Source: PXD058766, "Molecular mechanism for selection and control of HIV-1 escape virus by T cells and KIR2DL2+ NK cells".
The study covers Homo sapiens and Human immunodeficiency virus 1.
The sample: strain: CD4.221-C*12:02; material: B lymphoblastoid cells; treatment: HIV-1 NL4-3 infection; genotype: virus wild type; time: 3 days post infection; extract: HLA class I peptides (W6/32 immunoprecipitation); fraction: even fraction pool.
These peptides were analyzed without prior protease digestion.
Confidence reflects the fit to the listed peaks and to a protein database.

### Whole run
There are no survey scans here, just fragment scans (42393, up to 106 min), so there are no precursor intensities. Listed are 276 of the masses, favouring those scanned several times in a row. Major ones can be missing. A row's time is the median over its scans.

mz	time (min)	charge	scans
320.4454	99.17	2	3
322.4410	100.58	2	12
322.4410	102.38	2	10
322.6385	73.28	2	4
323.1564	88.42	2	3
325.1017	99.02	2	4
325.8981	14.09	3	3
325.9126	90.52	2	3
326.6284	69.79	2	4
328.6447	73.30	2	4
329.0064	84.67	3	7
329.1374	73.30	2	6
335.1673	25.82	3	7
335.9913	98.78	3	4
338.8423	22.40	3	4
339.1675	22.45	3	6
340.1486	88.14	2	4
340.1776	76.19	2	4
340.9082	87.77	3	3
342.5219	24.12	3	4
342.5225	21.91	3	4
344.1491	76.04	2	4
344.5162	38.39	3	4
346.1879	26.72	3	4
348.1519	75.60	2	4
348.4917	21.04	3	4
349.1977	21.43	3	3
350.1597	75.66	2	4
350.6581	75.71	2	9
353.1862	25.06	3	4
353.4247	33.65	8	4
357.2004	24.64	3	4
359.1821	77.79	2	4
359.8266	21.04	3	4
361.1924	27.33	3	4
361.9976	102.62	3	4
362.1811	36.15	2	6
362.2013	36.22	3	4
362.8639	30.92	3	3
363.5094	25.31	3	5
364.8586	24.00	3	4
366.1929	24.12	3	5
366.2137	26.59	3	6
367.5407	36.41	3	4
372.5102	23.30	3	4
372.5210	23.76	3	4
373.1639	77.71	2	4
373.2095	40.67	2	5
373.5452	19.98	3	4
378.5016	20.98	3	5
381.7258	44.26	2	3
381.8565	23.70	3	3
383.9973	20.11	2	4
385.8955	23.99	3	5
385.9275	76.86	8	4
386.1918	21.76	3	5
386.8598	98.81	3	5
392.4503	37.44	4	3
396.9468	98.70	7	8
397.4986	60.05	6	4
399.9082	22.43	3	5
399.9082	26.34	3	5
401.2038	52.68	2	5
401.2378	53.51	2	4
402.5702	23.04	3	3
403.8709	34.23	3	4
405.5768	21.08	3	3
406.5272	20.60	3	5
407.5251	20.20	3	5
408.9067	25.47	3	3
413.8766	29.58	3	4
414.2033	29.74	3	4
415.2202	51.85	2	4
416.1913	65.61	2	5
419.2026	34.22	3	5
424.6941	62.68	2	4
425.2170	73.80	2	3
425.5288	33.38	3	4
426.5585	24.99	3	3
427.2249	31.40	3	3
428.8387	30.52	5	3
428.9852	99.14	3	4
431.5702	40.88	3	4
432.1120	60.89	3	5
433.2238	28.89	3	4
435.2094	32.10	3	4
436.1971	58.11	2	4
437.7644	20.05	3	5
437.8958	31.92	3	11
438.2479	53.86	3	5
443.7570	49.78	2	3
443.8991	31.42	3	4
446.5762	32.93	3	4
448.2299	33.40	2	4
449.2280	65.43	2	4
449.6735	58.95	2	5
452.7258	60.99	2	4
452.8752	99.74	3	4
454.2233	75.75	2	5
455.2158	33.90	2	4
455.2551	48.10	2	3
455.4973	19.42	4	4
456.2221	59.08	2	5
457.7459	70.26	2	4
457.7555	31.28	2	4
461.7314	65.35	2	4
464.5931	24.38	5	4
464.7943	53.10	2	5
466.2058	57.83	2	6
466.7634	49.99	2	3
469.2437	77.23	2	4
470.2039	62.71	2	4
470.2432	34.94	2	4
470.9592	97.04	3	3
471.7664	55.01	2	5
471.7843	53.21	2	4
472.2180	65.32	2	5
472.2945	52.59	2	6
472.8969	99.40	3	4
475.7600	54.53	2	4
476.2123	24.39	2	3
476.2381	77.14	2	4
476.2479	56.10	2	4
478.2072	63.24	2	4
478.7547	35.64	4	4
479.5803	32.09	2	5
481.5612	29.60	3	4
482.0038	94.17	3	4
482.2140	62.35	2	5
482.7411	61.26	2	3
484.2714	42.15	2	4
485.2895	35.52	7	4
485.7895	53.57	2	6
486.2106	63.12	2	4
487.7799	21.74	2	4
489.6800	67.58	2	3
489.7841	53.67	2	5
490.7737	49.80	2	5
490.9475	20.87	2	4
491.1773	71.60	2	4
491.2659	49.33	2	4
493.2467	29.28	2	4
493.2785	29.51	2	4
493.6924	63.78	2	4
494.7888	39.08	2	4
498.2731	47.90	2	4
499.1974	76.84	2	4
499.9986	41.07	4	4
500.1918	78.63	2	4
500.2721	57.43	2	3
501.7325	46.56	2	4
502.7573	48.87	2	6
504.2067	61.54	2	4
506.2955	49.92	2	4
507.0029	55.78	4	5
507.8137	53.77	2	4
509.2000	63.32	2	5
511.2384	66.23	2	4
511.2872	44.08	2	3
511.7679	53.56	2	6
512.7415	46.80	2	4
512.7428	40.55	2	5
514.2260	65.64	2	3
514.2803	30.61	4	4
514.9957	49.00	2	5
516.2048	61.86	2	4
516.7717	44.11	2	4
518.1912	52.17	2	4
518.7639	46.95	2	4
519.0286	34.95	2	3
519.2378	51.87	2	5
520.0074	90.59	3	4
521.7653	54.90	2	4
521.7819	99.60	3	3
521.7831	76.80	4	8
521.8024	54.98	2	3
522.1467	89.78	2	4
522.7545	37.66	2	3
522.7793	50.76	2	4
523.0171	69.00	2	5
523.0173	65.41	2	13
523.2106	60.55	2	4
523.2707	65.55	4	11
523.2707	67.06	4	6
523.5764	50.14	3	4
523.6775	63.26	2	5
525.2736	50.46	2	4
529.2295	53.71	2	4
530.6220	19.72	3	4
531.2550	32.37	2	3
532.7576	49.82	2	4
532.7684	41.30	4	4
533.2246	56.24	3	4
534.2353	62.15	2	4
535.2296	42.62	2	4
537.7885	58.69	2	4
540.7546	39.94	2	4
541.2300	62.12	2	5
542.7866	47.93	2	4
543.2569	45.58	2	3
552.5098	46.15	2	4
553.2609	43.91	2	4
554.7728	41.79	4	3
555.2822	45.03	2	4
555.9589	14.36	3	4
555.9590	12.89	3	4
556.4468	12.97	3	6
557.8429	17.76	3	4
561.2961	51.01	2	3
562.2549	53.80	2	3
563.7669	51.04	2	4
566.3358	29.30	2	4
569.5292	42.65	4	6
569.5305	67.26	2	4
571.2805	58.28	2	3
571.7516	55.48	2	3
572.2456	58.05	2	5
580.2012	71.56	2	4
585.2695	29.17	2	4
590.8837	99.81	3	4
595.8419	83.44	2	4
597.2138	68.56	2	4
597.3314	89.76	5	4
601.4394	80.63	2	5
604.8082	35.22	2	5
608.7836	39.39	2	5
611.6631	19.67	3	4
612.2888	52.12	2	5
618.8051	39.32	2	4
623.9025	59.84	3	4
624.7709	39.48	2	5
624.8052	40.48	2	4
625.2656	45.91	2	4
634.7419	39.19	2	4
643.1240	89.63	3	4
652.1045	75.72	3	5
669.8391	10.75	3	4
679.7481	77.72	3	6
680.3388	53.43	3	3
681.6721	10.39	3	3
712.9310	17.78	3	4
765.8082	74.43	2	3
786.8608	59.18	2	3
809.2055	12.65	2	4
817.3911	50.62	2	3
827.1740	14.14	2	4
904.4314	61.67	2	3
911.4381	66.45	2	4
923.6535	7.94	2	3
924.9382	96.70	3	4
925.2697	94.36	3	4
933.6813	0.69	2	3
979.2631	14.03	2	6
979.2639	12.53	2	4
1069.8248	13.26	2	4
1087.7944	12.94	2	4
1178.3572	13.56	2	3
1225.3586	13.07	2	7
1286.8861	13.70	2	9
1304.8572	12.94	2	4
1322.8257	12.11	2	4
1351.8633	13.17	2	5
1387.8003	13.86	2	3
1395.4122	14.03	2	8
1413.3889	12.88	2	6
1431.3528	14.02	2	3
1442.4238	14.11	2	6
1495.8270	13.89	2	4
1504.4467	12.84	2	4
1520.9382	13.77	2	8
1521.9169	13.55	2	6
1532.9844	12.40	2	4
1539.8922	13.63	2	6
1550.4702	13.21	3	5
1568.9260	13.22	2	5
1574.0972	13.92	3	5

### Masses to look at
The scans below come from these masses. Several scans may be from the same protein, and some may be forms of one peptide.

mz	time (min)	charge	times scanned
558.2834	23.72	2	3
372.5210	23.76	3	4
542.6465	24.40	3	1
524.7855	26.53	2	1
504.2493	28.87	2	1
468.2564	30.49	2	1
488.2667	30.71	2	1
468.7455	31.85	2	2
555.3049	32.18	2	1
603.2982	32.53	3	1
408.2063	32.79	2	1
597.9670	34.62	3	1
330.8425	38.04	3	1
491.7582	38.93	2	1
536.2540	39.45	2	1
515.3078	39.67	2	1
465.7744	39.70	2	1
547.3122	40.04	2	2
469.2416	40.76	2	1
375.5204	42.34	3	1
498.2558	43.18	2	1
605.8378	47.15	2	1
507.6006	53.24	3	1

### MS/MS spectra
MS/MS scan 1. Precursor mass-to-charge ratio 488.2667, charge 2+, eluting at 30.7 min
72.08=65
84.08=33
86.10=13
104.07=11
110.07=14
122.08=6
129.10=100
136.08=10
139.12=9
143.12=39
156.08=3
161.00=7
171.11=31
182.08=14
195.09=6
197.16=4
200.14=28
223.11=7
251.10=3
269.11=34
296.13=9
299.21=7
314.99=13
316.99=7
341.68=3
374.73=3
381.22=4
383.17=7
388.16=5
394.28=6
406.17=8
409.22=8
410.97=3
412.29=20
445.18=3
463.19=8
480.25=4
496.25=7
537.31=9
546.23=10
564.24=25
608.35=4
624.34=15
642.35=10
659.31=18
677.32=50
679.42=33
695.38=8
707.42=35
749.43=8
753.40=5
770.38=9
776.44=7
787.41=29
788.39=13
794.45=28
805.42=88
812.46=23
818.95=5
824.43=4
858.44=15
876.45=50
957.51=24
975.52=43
Interpretation: VAKLTGHSY (confident, 99%)
Protein: Fizzy-related protein homolog (FZR1, Q9UM11)
Identified fragments:
* 72.08 = imm. V
* 84.08 = imm. K-NH3
* 86.10 = imm. L/I
* 110.07 = imm. H
* 136.08 = imm. Y
* 143.12 = a2+
* 171.11 = b2+
* 182.08 = y1+
* 195.09 = internal-GH
* 200.14 = internal-AK
* 251.10 = y2-H2O+
* 269.11 = y2+
* 296.13 = internal-TGH
* 299.21 = b3+
* 383.17 = internal-TGHS
* 388.16 = y3-H2O+
* 394.28 = b4-H2O+
* 406.17 = y3+
* 409.22 = internal-LTGH
* 412.29 = b4+
* 445.18 = y4-H2O+
* 463.19 = y4+
* 546.23 = y5-H2O+
* 564.24 = y5+
* 659.31 = y6-H2O+
* 677.32 = y6+
* 679.42 = a7+
* 707.42 = b7+
* 776.44 = b8-H2O+
* 787.41 = y7-H2O+
* 788.39 = y7-NH3+
* 794.45 = b8+
* 805.42 = y7+
* 858.44 = y8-H2O+
* 876.45 = y8+
* 975.52 = p+

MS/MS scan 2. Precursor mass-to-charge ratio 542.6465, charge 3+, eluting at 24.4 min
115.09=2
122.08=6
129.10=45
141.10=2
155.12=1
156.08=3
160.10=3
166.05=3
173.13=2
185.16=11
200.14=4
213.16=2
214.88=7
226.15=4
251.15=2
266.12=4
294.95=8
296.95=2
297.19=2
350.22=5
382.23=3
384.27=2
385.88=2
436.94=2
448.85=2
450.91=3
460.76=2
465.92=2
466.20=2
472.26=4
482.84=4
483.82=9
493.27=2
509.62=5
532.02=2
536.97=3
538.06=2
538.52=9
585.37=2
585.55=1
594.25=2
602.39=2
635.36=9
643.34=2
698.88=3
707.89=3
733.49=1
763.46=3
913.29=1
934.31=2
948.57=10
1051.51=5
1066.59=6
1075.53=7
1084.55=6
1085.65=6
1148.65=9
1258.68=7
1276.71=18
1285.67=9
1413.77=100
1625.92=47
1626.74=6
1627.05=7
Interpretation: VIHQAEGKKFNRAK (fairly confident, 90%)
Protein: Beta-1,4-galactosyltransferase 4 (B4GALT4, O60513)
Identified fragments:
* 129.10 = y1-H2O+
* 185.16 = a2+
* 200.14 = y2-H2O+
* 213.16 = b2+
* 251.15 = internal-IH
* 266.12 = internal-HQ
* 350.22 = b3+
* 382.23 = y6++
* 466.20 = internal-HQAE
* 509.62 = y13+++
* 536.97 = p-NH3+++
* 635.36 = y5+
* 763.46 = y6+
* 948.57 = y8+
* 1148.65 = y10+
* 1276.71 = y11+
* 1413.77 = y12+
* 1625.92 = p+

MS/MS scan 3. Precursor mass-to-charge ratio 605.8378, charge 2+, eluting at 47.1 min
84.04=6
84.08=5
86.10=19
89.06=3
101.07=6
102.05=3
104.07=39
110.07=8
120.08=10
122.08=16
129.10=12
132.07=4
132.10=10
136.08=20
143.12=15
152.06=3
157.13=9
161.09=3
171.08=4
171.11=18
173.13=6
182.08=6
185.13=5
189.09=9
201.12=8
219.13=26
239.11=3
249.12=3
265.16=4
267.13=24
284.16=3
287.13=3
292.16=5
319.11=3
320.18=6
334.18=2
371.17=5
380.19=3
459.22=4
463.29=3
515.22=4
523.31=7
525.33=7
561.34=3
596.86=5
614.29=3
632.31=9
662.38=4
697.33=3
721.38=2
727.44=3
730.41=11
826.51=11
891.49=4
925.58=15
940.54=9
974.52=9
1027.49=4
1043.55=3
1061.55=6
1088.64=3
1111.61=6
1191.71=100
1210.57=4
Interpretation: VAYKVTTQTSL (confident, 99%)
Protein: Sorting nexin-1 (SNX1, Q13596)
Identified fragments:
* 84.04 = imm. Q-NH3
* 84.08 = imm. K-NH3
* 86.10 = imm. L/I
* 101.07 = imm. Q
* 132.10 = y1+
* 136.08 = imm. Y
* 143.12 = a2+
* 171.11 = b2+
* 201.12 = y2-H2O+
* 219.13 = y2+
* 320.18 = y3+
* 334.18 = b3+
* 561.34 = b5+
* 662.38 = b6+
* 891.49 = b8+
* 974.52 = b9-H2O+
* 1061.55 = b10-H2O+

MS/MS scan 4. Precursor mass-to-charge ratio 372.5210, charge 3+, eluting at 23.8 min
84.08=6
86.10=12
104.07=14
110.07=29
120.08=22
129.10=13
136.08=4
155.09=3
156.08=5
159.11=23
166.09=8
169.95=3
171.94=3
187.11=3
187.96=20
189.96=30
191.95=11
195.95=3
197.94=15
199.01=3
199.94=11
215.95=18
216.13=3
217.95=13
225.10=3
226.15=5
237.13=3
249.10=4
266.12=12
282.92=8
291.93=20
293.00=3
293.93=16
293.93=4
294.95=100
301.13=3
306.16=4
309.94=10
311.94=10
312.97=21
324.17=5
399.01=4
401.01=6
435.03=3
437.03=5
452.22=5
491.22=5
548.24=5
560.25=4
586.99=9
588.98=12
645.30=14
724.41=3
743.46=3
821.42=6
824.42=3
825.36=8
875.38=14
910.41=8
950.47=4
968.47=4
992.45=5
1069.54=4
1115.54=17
Interpretation: HSKENPKEF (tentative, 40%)
Protein: RNA ligase 1 (RLIG1, Q8N999), if the peptide is right
Identified fragments:
* 84.08 = imm. K-NH3
* 110.07 = imm. H
* 120.08 = imm. F
* 166.09 = y1+
* 225.10 = b2+
* 821.42 = b7+
* 950.47 = b8+
* 1115.54 = p+

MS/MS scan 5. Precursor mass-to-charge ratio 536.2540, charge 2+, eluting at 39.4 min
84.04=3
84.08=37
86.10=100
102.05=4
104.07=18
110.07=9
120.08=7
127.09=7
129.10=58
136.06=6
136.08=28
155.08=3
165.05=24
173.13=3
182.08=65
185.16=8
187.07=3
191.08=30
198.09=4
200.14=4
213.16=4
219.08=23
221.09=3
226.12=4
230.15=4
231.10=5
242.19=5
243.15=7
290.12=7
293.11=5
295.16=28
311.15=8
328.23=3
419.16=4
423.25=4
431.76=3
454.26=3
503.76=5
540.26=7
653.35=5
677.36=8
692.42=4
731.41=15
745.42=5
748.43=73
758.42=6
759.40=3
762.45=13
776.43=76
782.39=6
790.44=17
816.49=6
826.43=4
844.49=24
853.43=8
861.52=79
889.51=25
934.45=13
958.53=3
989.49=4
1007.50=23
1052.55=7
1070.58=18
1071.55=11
Interpretation: M[Oxidation]AAEIKTEY (confident, 99%)
Protein: Ferroptosis suppressor protein 1 (AIFM2, Q9BRQ8)
Identified fragments:
* 84.04 = imm. E-H2O
* 84.08 = imm. K-NH3
* 86.10 = imm. L/I
* 102.05 = imm. E
* 136.08 = imm. Y
* 155.08 = b2-CH4SO+
* 182.08 = y1+
* 191.08 = a2+
* 219.08 = b2+
* 226.12 = b3-CH4SO+
* 290.12 = b3+
* 293.11 = y2-H2O+
* 419.16 = b4+
* 540.26 = y4+
* 653.35 = y5+
* 782.39 = y6+
* 826.43 = b8-CH4SO+
* 853.43 = y7+

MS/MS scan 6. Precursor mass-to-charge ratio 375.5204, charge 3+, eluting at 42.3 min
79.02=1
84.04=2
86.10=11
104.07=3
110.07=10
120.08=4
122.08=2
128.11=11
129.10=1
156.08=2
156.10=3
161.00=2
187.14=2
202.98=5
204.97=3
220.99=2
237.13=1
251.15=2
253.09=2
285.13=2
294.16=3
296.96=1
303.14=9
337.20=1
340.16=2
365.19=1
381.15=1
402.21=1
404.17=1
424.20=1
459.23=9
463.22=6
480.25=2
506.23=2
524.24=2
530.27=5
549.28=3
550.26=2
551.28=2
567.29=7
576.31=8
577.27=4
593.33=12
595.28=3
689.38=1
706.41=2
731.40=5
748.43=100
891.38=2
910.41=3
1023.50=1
Interpretation: TIHDGAAGVHF (confident, 99%)
Protein: Heterogeneous nuclear ribonucleoprotein F (HNRNPF, P52597)
Identified fragments:
* 86.10 = imm. L/I
* 110.07 = imm. H
* 120.08 = imm. F
* 187.14 = a2+
* 285.13 = y2-H2O+
* 294.16 = internal-GVH
* 303.14 = y2+
* 365.19 = internal-AGVH
* 381.15 = internal-HDGA
* 402.21 = y3+
* 459.23 = y4+
* 506.23 = b5-H2O+
* 524.24 = b5+
* 530.27 = y5+
* 567.29 = a6+
* 577.27 = b6-H2O+
* 595.28 = b6+
* 910.41 = y9+
* 1023.50 = y10+

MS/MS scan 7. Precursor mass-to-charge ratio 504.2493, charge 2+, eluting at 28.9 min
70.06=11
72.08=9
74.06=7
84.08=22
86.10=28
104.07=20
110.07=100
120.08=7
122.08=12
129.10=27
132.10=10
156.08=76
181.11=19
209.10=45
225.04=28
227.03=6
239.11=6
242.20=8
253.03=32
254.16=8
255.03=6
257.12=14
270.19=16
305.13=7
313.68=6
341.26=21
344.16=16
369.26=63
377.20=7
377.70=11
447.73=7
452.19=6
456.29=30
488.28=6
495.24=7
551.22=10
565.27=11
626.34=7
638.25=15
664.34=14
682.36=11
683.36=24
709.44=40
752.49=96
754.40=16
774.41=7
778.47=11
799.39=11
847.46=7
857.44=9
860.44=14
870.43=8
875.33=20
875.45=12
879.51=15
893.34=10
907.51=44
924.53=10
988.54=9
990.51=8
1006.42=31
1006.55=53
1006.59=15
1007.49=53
Interpretation: HANELVSTH (confident, 99%)
Protein: Fizzy-related protein homolog (FZR1, Q9UM11)
Identified fragments:
* 72.08 = imm. V
* 74.06 = imm. T
* 86.10 = imm. L/I
* 110.07 = imm. H
* 156.08 = y1+
* 181.11 = a2+
* 209.10 = b2+
* 239.11 = y2-H2O+
* 257.12 = y2+
* 305.13 = b3-H2O+
* 344.16 = y3+
* 452.19 = b4+
* 495.24 = p-H2O++
* 565.27 = b5+
* 664.34 = b6+
* 799.39 = y7+
* 870.43 = y8+
* 1007.49 = p+

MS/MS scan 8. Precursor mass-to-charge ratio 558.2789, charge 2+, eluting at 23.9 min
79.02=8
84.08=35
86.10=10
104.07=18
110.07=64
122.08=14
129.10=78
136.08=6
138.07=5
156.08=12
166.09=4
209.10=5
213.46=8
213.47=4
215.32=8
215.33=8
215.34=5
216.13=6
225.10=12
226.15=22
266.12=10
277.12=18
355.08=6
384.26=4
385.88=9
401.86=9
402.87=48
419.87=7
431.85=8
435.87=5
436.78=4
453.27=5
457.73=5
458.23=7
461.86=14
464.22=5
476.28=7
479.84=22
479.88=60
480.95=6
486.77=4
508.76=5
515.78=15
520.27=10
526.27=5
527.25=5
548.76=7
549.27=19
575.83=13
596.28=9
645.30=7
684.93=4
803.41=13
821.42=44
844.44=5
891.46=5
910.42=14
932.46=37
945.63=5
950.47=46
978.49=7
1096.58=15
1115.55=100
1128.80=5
Interpretation: HSKENPKEF (confident, 99%)
Protein: RNA ligase 1 (RLIG1, Q8N999)
Identified fragments:
* 84.08 = imm. K-NH3
* 110.07 = imm. H
* 166.09 = y1+
* 225.10 = b2+
* 277.12 = y2-H2O+
* 464.22 = b4-H2O+
* 520.27 = y4+
* 549.27 = p-H2O++
* 596.28 = b5+
* 803.41 = b7-H2O+
* 821.42 = b7+
* 891.46 = y7+
* 932.46 = b8-H2O+
* 950.47 = b8+
* 978.49 = y8+
* 1115.55 = p+

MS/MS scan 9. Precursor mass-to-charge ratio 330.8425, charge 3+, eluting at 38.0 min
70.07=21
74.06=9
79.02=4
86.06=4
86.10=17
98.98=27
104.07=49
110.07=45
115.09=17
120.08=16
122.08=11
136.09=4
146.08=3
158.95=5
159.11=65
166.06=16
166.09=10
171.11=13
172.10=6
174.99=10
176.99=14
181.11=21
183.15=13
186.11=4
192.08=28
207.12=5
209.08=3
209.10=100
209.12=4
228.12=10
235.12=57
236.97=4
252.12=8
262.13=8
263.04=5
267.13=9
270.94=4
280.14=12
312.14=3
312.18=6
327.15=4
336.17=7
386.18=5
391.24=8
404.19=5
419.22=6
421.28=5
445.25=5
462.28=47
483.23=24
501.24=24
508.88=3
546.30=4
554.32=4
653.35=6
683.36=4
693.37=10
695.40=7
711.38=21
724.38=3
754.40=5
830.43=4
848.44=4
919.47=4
Interpretation: AAHPLPHTF (confident, 99%)
Protein: E3 ubiquitin-protein ligase MYCBP2 (MYCBP2, O75592)
Identified fragments:
* 70.07 = imm. P
* 74.06 = imm. T
* 86.10 = imm. L/I
* 110.07 = imm. H
* 115.09 = a2+
* 120.08 = imm. F
* 166.09 = y1+
* 262.13 = b3-H2O+
* 267.13 = y2+
* 280.14 = b3+
* 336.17 = internal-PHT
* 386.18 = y3-H2O+
* 404.19 = y3+
* 445.25 = internal-HPLP
* 483.23 = y4-H2O+
* 501.24 = y4+
* 546.30 = internal-PLPHT
* 693.37 = y6-H2O+
* 711.38 = y6+
* 724.38 = b7+
* 830.43 = y7-H2O+
* 848.44 = y7+
* 919.47 = y8+

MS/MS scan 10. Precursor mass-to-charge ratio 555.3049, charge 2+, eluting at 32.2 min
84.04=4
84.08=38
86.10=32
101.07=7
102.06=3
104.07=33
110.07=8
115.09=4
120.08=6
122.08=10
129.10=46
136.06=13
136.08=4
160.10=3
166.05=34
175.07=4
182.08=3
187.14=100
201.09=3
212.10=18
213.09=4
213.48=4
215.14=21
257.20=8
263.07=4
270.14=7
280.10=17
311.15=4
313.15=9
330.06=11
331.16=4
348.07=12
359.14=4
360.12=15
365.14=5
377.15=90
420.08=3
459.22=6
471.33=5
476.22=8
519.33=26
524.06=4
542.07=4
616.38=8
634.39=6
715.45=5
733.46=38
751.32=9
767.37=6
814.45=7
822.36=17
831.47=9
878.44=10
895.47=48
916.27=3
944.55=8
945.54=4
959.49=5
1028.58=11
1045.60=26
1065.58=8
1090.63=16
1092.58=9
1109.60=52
Interpretation: TIKKYVPNM[Oxidation] (confident, 99%)
Protein: E3 ubiquitin-protein ligase MYCBP2 (MYCBP2, O75592)
Identified fragments:
* 84.08 = imm. K-NH3
* 86.10 = imm. L/I
* 102.06 = y1-CH4SO+
* 136.08 = imm. Y
* 166.05 = y1+
* 187.14 = a2+
* 212.10 = internal-PN
* 215.14 = b2+
* 257.20 = internal-KK
* 263.07 = y2-NH3+
* 280.10 = y2+
* 313.15 = y3-CH4SO+
* 359.14 = y3-H2O+
* 360.12 = y3-NH3+
* 377.15 = y3+
* 471.33 = b4+
* 476.22 = y4+
* 519.33 = internal-KKYV
* 616.38 = b5-H2O+
* 634.39 = b5+
* 715.45 = b6-H2O+
* 733.46 = b6+
* 767.37 = y6+
* 831.47 = y7-CH4SO+
* 878.44 = y7-NH3+
* 895.47 = y7+
* 944.55 = b8+
* 1109.60 = p+

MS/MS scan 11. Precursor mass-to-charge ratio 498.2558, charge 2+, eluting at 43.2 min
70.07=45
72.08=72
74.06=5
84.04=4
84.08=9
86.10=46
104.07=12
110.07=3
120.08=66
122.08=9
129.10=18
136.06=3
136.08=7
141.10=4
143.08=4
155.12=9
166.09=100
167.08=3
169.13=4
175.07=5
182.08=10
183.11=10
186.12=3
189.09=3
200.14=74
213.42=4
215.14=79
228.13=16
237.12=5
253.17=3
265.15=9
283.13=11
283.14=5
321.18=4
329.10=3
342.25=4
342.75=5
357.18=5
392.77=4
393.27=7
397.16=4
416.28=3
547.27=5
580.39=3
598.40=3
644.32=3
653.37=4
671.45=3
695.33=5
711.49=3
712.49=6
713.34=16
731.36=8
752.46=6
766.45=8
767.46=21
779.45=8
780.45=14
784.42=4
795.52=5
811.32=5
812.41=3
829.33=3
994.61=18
Interpretation: STKTEPSVF (confident, 98%)
Protein: Deubiquitinating protein VCPIP1 (VCPIP1, Q96JH7)
Identified fragments:
* 70.07 = imm. P
* 72.08 = imm. V
* 74.06 = imm. T
* 84.04 = imm. E-H2O
* 84.08 = imm. K-NH3
* 120.08 = imm. F
* 166.09 = y1+
* 189.09 = b2+
* 265.15 = y2+
* 357.18 = b7-H2O++
* 547.27 = b5+
* 644.32 = b6+
* 713.34 = b7-H2O+
* 731.36 = b7+
* 812.41 = b8-H2O+

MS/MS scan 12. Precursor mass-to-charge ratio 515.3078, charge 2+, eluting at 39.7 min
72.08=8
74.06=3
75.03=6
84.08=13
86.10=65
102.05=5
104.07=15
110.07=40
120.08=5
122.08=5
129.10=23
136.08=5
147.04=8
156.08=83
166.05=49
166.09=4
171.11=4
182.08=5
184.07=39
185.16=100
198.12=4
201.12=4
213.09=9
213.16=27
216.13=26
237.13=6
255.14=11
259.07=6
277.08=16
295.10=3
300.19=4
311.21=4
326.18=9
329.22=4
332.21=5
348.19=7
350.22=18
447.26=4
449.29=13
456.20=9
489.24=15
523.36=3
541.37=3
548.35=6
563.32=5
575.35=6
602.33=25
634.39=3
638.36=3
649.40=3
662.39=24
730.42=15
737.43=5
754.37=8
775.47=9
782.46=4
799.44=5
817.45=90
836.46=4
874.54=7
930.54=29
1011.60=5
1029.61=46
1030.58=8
Interpretation: VISKLYAVH (confident, 99%)
Protein: T-complex protein 1 subunit theta (CCT8, P50990)
Identified fragments:
* 72.08 = imm. V
* 84.08 = imm. K-NH3
* 86.10 = imm. L/I
* 110.07 = imm. H
* 136.08 = imm. Y
* 156.08 = y1+
* 171.11 = internal-AV
* 185.16 = a2+
* 198.12 = internal-SK-H2O
* 201.12 = internal-IS
* 213.16 = b2+
* 216.13 = internal-SK
* 237.13 = y2-H2O+
* 255.14 = y2+
* 300.19 = b3+
* 311.21 = internal-ISK-H2O
* 326.18 = y3+
* 329.22 = internal-ISK
* 348.19 = internal-LYA
* 447.26 = internal-LYAV
* 489.24 = y4+
* 523.36 = b5-H2O+
* 541.37 = b5+
* 602.33 = y5+
* 730.42 = y6+
* 775.47 = b7+
* 799.44 = y7-H2O+
* 817.45 = y7+
* 874.54 = b8+
* 930.54 = y8+
* 1029.61 = p+

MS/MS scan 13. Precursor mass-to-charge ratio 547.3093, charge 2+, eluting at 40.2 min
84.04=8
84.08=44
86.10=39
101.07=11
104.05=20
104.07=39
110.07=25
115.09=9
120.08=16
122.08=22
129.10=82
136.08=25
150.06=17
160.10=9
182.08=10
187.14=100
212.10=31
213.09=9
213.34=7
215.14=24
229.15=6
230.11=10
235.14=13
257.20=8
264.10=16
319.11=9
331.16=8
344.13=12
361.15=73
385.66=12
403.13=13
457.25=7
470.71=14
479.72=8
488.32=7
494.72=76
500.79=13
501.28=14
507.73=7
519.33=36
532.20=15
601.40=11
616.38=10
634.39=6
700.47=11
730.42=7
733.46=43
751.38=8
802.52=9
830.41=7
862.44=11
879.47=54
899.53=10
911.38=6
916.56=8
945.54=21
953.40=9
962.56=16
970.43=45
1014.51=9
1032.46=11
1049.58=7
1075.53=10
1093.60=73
Compared with scan 10, this peptide measures about 15.99 Da lighter. Recurring here: scan 10's b2+, b5+ and b6+. Moved by the same mass: that scan's y1+ to 150.06, y2+ to 264.10, y3+ to 361.15, y6+ to 751.38, y7+ to 879.47.
Interpretation: TIKKYVPNM (confident, 99%)
Protein: E3 ubiquitin-protein ligase MYCBP2 (MYCBP2, O75592)
Identified fragments:
* 84.08 = imm. K-NH3
* 86.10 = imm. L/I
* 104.05 = imm. M
* 136.08 = imm. Y
* 150.06 = y1+
* 187.14 = a2+
* 215.14 = b2+
* 264.10 = y2+
* 344.13 = y3-NH3+
* 361.15 = y3+
* 519.33 = internal-KKYV
* 616.38 = b5-H2O+
* 634.39 = b5+
* 733.46 = b6+
* 751.38 = y6+
* 862.44 = y7-NH3+
* 879.47 = y7+
* 1093.60 = p+

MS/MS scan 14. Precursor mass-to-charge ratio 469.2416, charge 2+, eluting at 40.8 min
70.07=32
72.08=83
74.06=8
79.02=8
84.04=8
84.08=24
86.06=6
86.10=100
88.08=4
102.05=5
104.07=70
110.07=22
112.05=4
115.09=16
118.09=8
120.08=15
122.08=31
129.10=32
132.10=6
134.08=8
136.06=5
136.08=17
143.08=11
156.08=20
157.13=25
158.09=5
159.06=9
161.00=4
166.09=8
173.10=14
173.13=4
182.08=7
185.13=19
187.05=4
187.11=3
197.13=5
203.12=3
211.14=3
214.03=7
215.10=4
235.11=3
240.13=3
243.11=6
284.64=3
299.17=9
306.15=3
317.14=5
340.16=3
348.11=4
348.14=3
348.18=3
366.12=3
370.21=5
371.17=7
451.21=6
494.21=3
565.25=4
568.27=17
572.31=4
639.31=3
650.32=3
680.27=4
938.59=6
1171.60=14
Interpretation: LANAPDLSH (confident, 98%)
Protein: Disintegrin and metalloproteinase domain-containing protein 8 (ADAM8, P78325)
Identified fragments:
* 70.07 = imm. P
* 86.10 = imm. L/I
* 110.07 = imm. H
* 156.08 = y1+
* 157.13 = a2+
* 185.13 = b2+
* 243.11 = y2+
* 284.64 = y5++
* 299.17 = b3+
* 370.21 = b4+
* 568.27 = y5+
* 639.31 = y6+

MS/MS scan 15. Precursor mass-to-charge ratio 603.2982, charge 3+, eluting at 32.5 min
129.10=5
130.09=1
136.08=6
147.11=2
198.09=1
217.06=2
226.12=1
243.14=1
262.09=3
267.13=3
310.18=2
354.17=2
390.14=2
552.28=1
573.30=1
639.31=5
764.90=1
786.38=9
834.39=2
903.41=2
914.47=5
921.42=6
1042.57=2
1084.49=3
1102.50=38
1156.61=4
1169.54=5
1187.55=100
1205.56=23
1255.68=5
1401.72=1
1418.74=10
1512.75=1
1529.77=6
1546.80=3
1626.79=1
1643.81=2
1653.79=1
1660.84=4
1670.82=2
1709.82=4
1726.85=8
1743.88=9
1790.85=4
Interpretation: M[Oxidation]NQYVNKKFSNQYK (confident, 99%)
Protein: Ras-related protein Rab-7a (RAB7A, P51149)
Identified fragments:
* 129.10 = y1-H2O+
* 130.09 = y1-NH3+
* 136.08 = imm. Y
* 147.11 = y1+
* 198.09 = b2-CH4SO+
* 262.09 = b2+
* 310.18 = y2+
* 390.14 = b3+
* 552.28 = y4+
* 639.31 = y5+
* 764.90 = y12-H2O++
* 786.38 = y6+
* 914.47 = y7+
* 1042.57 = y8+
* 1156.61 = y9+
* 1255.68 = y10+
* 1401.72 = y11-NH3+
* 1418.74 = y11+
* 1529.77 = y12-NH3+
* 1546.80 = y12+
* 1643.81 = y13-NH3+
* 1660.84 = y13+

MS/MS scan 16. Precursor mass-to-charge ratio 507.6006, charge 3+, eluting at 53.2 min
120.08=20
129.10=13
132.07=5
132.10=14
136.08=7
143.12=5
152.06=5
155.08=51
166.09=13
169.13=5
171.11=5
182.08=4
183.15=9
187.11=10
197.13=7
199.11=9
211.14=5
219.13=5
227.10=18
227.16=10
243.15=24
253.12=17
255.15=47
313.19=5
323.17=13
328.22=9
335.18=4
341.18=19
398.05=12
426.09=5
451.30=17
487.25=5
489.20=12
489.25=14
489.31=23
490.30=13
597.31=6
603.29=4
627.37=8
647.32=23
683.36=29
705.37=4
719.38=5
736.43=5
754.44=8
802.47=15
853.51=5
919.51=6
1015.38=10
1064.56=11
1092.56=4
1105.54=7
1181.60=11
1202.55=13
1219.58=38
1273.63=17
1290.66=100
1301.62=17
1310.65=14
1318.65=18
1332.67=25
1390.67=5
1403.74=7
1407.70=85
Interpretation: LPEFDGKRFQNVA (confident, 98%)
Protein: Endoplasmin (HSP90B1, P14625) (or a close relative)
Identified fragments:
* 120.08 = imm. F
* 171.11 = y2-H2O+
* 183.15 = a2+
* 211.14 = b2+
* 487.25 = b4+
* 489.20 = internal-PEFD
* 919.51 = y8+
* 1181.60 = y10+
* 1310.65 = y11+
* 1332.67 = b11+
* 1390.67 = y12-NH3+
* 1407.70 = y12+

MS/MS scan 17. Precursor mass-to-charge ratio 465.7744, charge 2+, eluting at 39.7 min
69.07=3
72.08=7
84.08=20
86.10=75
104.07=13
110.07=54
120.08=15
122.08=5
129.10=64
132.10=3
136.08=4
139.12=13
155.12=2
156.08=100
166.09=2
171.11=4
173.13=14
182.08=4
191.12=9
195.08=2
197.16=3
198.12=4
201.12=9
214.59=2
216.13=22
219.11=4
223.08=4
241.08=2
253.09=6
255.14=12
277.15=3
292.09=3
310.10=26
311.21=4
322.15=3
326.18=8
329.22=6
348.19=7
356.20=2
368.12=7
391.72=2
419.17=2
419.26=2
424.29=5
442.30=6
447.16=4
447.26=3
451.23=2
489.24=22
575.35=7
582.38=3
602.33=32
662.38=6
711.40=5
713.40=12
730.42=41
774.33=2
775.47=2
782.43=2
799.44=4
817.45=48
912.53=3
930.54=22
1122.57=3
Against scan 12, this peptide measures about 99.07 Da lighter. Shared peaks include that scan's y1+, y2+, y3+, y4+, y5+, y6+ and y7+. Shifted by that mass: scan 12's b3+ to 201.12 (b2+ here), b5+ to 442.30 (b4+ here), b8+ to 775.47 (b7+ here).
Interpretation: ISKLYAVH (confident, 99%)
Protein: T-complex protein 1 subunit theta (CCT8, P50990)
Identified fragments:
* 72.08 = imm. V
* 84.08 = imm. K-NH3
* 86.10 = imm. L/I
* 110.07 = imm. H
* 136.08 = imm. Y
* 156.08 = y1+
* 171.11 = internal-AV
* 173.13 = a2+
* 198.12 = internal-SK-H2O
* 201.12 = b2+
* 216.13 = internal-SK
* 255.14 = y2+
* 277.15 = internal-LY
* 311.21 = b3-H2O+
* 326.18 = y3+
* 329.22 = b3+
* 348.19 = internal-LYA
* 424.29 = b4-H2O+
* 442.30 = b4+
* 447.26 = internal-LYAV
* 489.24 = y4+
* 602.33 = y5+
* 713.40 = y6-NH3+
* 730.42 = y6+
* 775.47 = b7+
* 799.44 = y7-H2O+
* 817.45 = y7+
* 930.54 = p+

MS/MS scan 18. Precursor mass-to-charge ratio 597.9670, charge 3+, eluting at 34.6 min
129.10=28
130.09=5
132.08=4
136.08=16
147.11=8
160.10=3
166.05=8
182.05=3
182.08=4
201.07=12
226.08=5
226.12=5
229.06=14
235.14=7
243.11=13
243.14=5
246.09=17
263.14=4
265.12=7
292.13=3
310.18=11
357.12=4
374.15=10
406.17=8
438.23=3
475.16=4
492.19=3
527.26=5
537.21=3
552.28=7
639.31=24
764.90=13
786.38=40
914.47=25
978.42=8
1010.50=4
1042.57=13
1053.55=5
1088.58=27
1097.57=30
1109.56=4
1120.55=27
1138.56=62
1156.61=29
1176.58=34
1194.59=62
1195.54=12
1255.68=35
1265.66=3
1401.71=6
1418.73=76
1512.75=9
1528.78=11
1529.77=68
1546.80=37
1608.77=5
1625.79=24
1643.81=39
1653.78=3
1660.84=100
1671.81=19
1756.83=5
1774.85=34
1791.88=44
Against scan 15, this peptide measures about 15.99 Da lighter. Shared peaks include scan 15's y6+, y7+, y8+, y9+, y10+, y11+, y12+ and y13+. Moved by the same mass: that scan's b2+ to 246.09, b3+ to 374.15.
Interpretation: MNQYVNKKFSNQYK (confident, 99%)
Protein: Ras-related protein Rab-7a (RAB7A, P51149)
Identified fragments:
* 129.10 = y1-H2O+
* 130.09 = y1-NH3+
* 136.08 = imm. Y
* 147.11 = y1+
* 229.06 = b2-NH3+
* 235.14 = internal-YV-CO
* 243.11 = internal-NQ
* 243.14 = internal-NK
* 246.09 = b2+
* 263.14 = internal-YV
* 292.13 = internal-QY
* 310.18 = y2+
* 357.12 = b3-NH3+
* 374.15 = b3+
* 406.17 = internal-NQY
* 438.23 = y3+
* 537.21 = b4+
* 552.28 = y4+
* 639.31 = y5+
* 764.90 = y12-H2O++
* 786.38 = y6+
* 914.47 = y7+
* 1042.57 = y8+
* 1156.61 = y9+
* 1255.68 = y10+
* 1401.71 = y11-NH3+
* 1418.73 = y11+
* 1528.78 = y12-H2O+
* 1529.77 = y12-NH3+
* 1546.80 = y12+
* 1643.81 = y13-NH3+
* 1660.84 = y13+
* 1791.88 = p+

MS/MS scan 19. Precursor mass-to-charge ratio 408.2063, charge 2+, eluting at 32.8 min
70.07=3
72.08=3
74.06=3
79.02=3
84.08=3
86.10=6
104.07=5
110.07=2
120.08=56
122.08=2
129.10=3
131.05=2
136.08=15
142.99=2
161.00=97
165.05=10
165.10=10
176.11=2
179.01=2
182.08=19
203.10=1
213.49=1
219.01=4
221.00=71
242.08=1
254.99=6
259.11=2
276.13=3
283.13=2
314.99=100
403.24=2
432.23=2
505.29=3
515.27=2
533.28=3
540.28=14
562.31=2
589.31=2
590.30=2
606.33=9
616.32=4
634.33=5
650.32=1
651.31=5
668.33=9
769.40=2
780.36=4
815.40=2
Interpretation: no confident match

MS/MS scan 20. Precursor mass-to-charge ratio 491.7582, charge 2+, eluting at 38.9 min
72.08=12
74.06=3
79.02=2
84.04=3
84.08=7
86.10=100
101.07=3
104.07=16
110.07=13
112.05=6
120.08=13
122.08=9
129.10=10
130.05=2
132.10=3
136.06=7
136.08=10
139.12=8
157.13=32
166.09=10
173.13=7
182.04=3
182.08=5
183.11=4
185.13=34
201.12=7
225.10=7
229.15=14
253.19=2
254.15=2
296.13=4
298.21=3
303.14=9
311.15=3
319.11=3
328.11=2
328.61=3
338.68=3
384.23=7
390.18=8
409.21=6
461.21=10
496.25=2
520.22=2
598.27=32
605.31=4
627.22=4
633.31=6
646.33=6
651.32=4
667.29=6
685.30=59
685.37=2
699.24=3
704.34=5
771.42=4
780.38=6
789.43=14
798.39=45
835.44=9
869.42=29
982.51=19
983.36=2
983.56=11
Interpretation: LAISHASHF (confident, 99%)
Protein: Dual E2 ubiquitin-conjugating enzyme/E3 ubiquitin-protein ligase BIRC6 (BIRC6, Q9NR09)
Identified fragments:
* 86.10 = imm. L/I
* 110.07 = imm. H
* 120.08 = imm. F
* 157.13 = a2+
* 166.09 = y1+
* 173.13 = internal-IS-CO
* 183.11 = internal-IS-H2O
* 185.13 = b2+
* 201.12 = internal-IS
* 225.10 = internal-SH
* 296.13 = internal-SHA
* 298.21 = b3+
* 303.14 = y2+
* 390.18 = y3+
* 461.21 = y4+
* 598.27 = y5+
* 667.29 = y6-H2O+
* 685.30 = y6+
* 780.38 = y7-H2O+
* 798.39 = y7+
* 869.42 = y8+
* 982.51 = p+

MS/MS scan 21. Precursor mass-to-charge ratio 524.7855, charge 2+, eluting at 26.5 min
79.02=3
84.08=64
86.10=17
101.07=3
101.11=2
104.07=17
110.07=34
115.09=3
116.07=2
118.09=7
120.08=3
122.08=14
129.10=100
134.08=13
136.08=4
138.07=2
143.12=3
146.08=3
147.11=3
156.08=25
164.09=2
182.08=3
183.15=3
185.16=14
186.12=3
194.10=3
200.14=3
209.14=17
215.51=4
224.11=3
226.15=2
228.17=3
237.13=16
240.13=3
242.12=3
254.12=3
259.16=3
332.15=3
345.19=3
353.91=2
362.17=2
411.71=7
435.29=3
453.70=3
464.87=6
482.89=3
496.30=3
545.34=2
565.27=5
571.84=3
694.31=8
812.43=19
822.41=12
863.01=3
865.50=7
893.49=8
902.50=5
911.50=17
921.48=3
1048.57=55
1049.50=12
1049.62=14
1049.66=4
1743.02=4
Interpretation: HVNSRISVH (fairly confident, 85%)
Protein: Rotatin (RTTN, Q86VV8)
Identified fragments:
* 86.10 = imm. L/I
* 110.07 = imm. H
* 138.07 = y1-H2O+
* 156.08 = y1+
* 209.14 = a2+
* 237.13 = b2+
* 812.43 = y7+
* 865.50 = a8+
* 893.49 = b8+
* 911.50 = y8+
* 1048.57 = p+

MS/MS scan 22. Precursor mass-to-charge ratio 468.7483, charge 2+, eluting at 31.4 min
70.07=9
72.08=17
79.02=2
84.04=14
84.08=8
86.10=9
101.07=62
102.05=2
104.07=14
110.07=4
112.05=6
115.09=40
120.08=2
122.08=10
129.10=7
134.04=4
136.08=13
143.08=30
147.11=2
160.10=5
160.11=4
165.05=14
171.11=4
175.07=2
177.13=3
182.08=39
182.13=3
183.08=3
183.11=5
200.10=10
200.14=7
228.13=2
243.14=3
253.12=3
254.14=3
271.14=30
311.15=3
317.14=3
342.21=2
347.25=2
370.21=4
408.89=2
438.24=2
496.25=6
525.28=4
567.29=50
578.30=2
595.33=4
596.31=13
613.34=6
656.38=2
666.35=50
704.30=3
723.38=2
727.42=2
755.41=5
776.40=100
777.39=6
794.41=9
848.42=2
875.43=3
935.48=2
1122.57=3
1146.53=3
Interpretation: AAQVARSAY (confident, 99%)
Protein: Nucleolar pre-ribosomal-associated protein 1 (URB1, O60287)
Identified fragments:
* 72.08 = imm. V
* 84.04 = imm. Q-NH3
* 101.07 = imm. Q
* 115.09 = a2+
* 136.08 = imm. Y
* 143.08 = b2+
* 171.11 = internal-VA
* 182.08 = y1+
* 200.10 = internal-AQ
* 200.14 = internal-QV-CO
* 228.13 = internal-QV
* 243.14 = a3+
* 253.12 = y2+
* 271.14 = b3+
* 342.21 = a4+
* 370.21 = b4+
* 496.25 = y4+
* 567.29 = y5+
* 666.35 = y6+
* 727.42 = a8+
* 755.41 = b8+
* 776.40 = y7-H2O+
* 777.39 = y7-NH3+
* 794.41 = y7+
* 848.42 = y8-NH3+

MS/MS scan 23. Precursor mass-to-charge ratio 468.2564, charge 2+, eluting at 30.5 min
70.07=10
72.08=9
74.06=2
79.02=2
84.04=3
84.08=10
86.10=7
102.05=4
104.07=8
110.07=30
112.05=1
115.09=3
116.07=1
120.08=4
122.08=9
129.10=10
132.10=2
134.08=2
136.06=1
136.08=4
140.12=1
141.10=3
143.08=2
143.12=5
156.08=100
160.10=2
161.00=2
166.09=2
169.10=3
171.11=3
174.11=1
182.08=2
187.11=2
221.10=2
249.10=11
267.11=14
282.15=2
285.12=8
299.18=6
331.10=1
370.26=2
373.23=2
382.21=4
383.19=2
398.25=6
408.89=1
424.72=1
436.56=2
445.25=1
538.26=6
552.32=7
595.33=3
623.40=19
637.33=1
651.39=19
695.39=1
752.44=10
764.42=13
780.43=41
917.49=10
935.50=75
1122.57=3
Interpretation: AARVPGVEH (confident, 99%)
Protein: Sphingosine-1-phosphate phosphatase 2 (SGPP2, Q8IWX5)
Identified fragments:
* 70.07 = imm. P
* 72.08 = imm. V
* 84.04 = imm. E-H2O
* 102.05 = imm. E
* 110.07 = imm. H
* 115.09 = a2+
* 143.08 = b2+
* 156.08 = y1+
* 267.11 = y2-H2O+
* 282.15 = b3-NH3+
* 285.12 = y2+
* 299.18 = b3+
* 370.26 = a4+
* 383.19 = internal-PGVE
* 398.25 = b4+
* 538.26 = y5+
* 552.32 = b6+
* 623.40 = a7+
* 637.33 = y6+
* 651.39 = b7+
* 752.44 = a8+
* 780.43 = b8+
* 935.50 = p+

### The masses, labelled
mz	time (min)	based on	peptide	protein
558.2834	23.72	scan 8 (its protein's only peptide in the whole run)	HSKENPKEF	RLIG1 (rests on one peptide)
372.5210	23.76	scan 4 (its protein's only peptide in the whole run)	HSKENPKEF (only a guess)	RLIG1, if the peptide is right (rests on one peptide)
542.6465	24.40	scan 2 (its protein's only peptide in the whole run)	VIHQAEGKKFNRAK	B4GALT4 (rests on one peptide)
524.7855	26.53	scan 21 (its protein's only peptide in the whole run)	HVNSRISVH	RTTN (rests on one peptide)
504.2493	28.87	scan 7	HANELVSTH	FZR1
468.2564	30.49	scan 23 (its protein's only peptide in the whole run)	AARVPGVEH	SGPP2 (rests on one peptide)
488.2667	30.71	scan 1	VAKLTGHSY	FZR1
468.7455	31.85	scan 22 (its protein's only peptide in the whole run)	AAQVARSAY	URB1 (rests on one peptide)
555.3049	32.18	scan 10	TIKKYVPNM[Oxidation]	MYCBP2
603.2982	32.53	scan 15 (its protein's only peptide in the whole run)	M[Oxidation]NQYVNKKFSNQYK	RAB7A (rests on one peptide)
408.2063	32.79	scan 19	unassigned	-
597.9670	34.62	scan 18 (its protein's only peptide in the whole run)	MNQYVNKKFSNQYK	RAB7A (rests on one peptide)
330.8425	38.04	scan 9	AAHPLPHTF	MYCBP2
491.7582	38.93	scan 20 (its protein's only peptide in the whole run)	LAISHASHF	BIRC6 (rests on one peptide)
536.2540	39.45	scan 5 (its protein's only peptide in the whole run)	M[Oxidation]AAEIKTEY	AIFM2 (rests on one peptide)
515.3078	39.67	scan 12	VISKLYAVH	CCT8
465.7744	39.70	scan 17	ISKLYAVH	CCT8
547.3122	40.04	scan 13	TIKKYVPNM	MYCBP2
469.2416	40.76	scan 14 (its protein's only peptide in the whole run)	LANAPDLSH	ADAM8 (rests on one peptide)
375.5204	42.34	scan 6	TIHDGAAGVHF	HNRNPF
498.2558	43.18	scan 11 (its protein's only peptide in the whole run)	STKTEPSVF	VCPIP1 (rests on one peptide)
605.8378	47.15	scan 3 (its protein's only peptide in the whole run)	VAYKVTTQTSL	SNX1 (rests on one peptide)
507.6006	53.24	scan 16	LPEFDGKRFQNVA	HSP90B1 (or a close relative)

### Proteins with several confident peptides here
- Scans 1 and 7: 2 peptides of Fizzy-related protein homolog (FZR1, Q9UM11). These scans cover residues 410-418 and 436-444 of its 496 residues.
- Scans 9, 10 and 13: 2 peptides of E3 ubiquitin-protein ligase MYCBP2 (MYCBP2, O75592). These scans cover residues 2521-2529 and 3645-3653 of its 4678 residues.
- Scans 12 and 17: 2 peptides of T-complex protein 1 subunit theta (CCT8, P50990). These scans cover residues 463-471 of its 548 residues.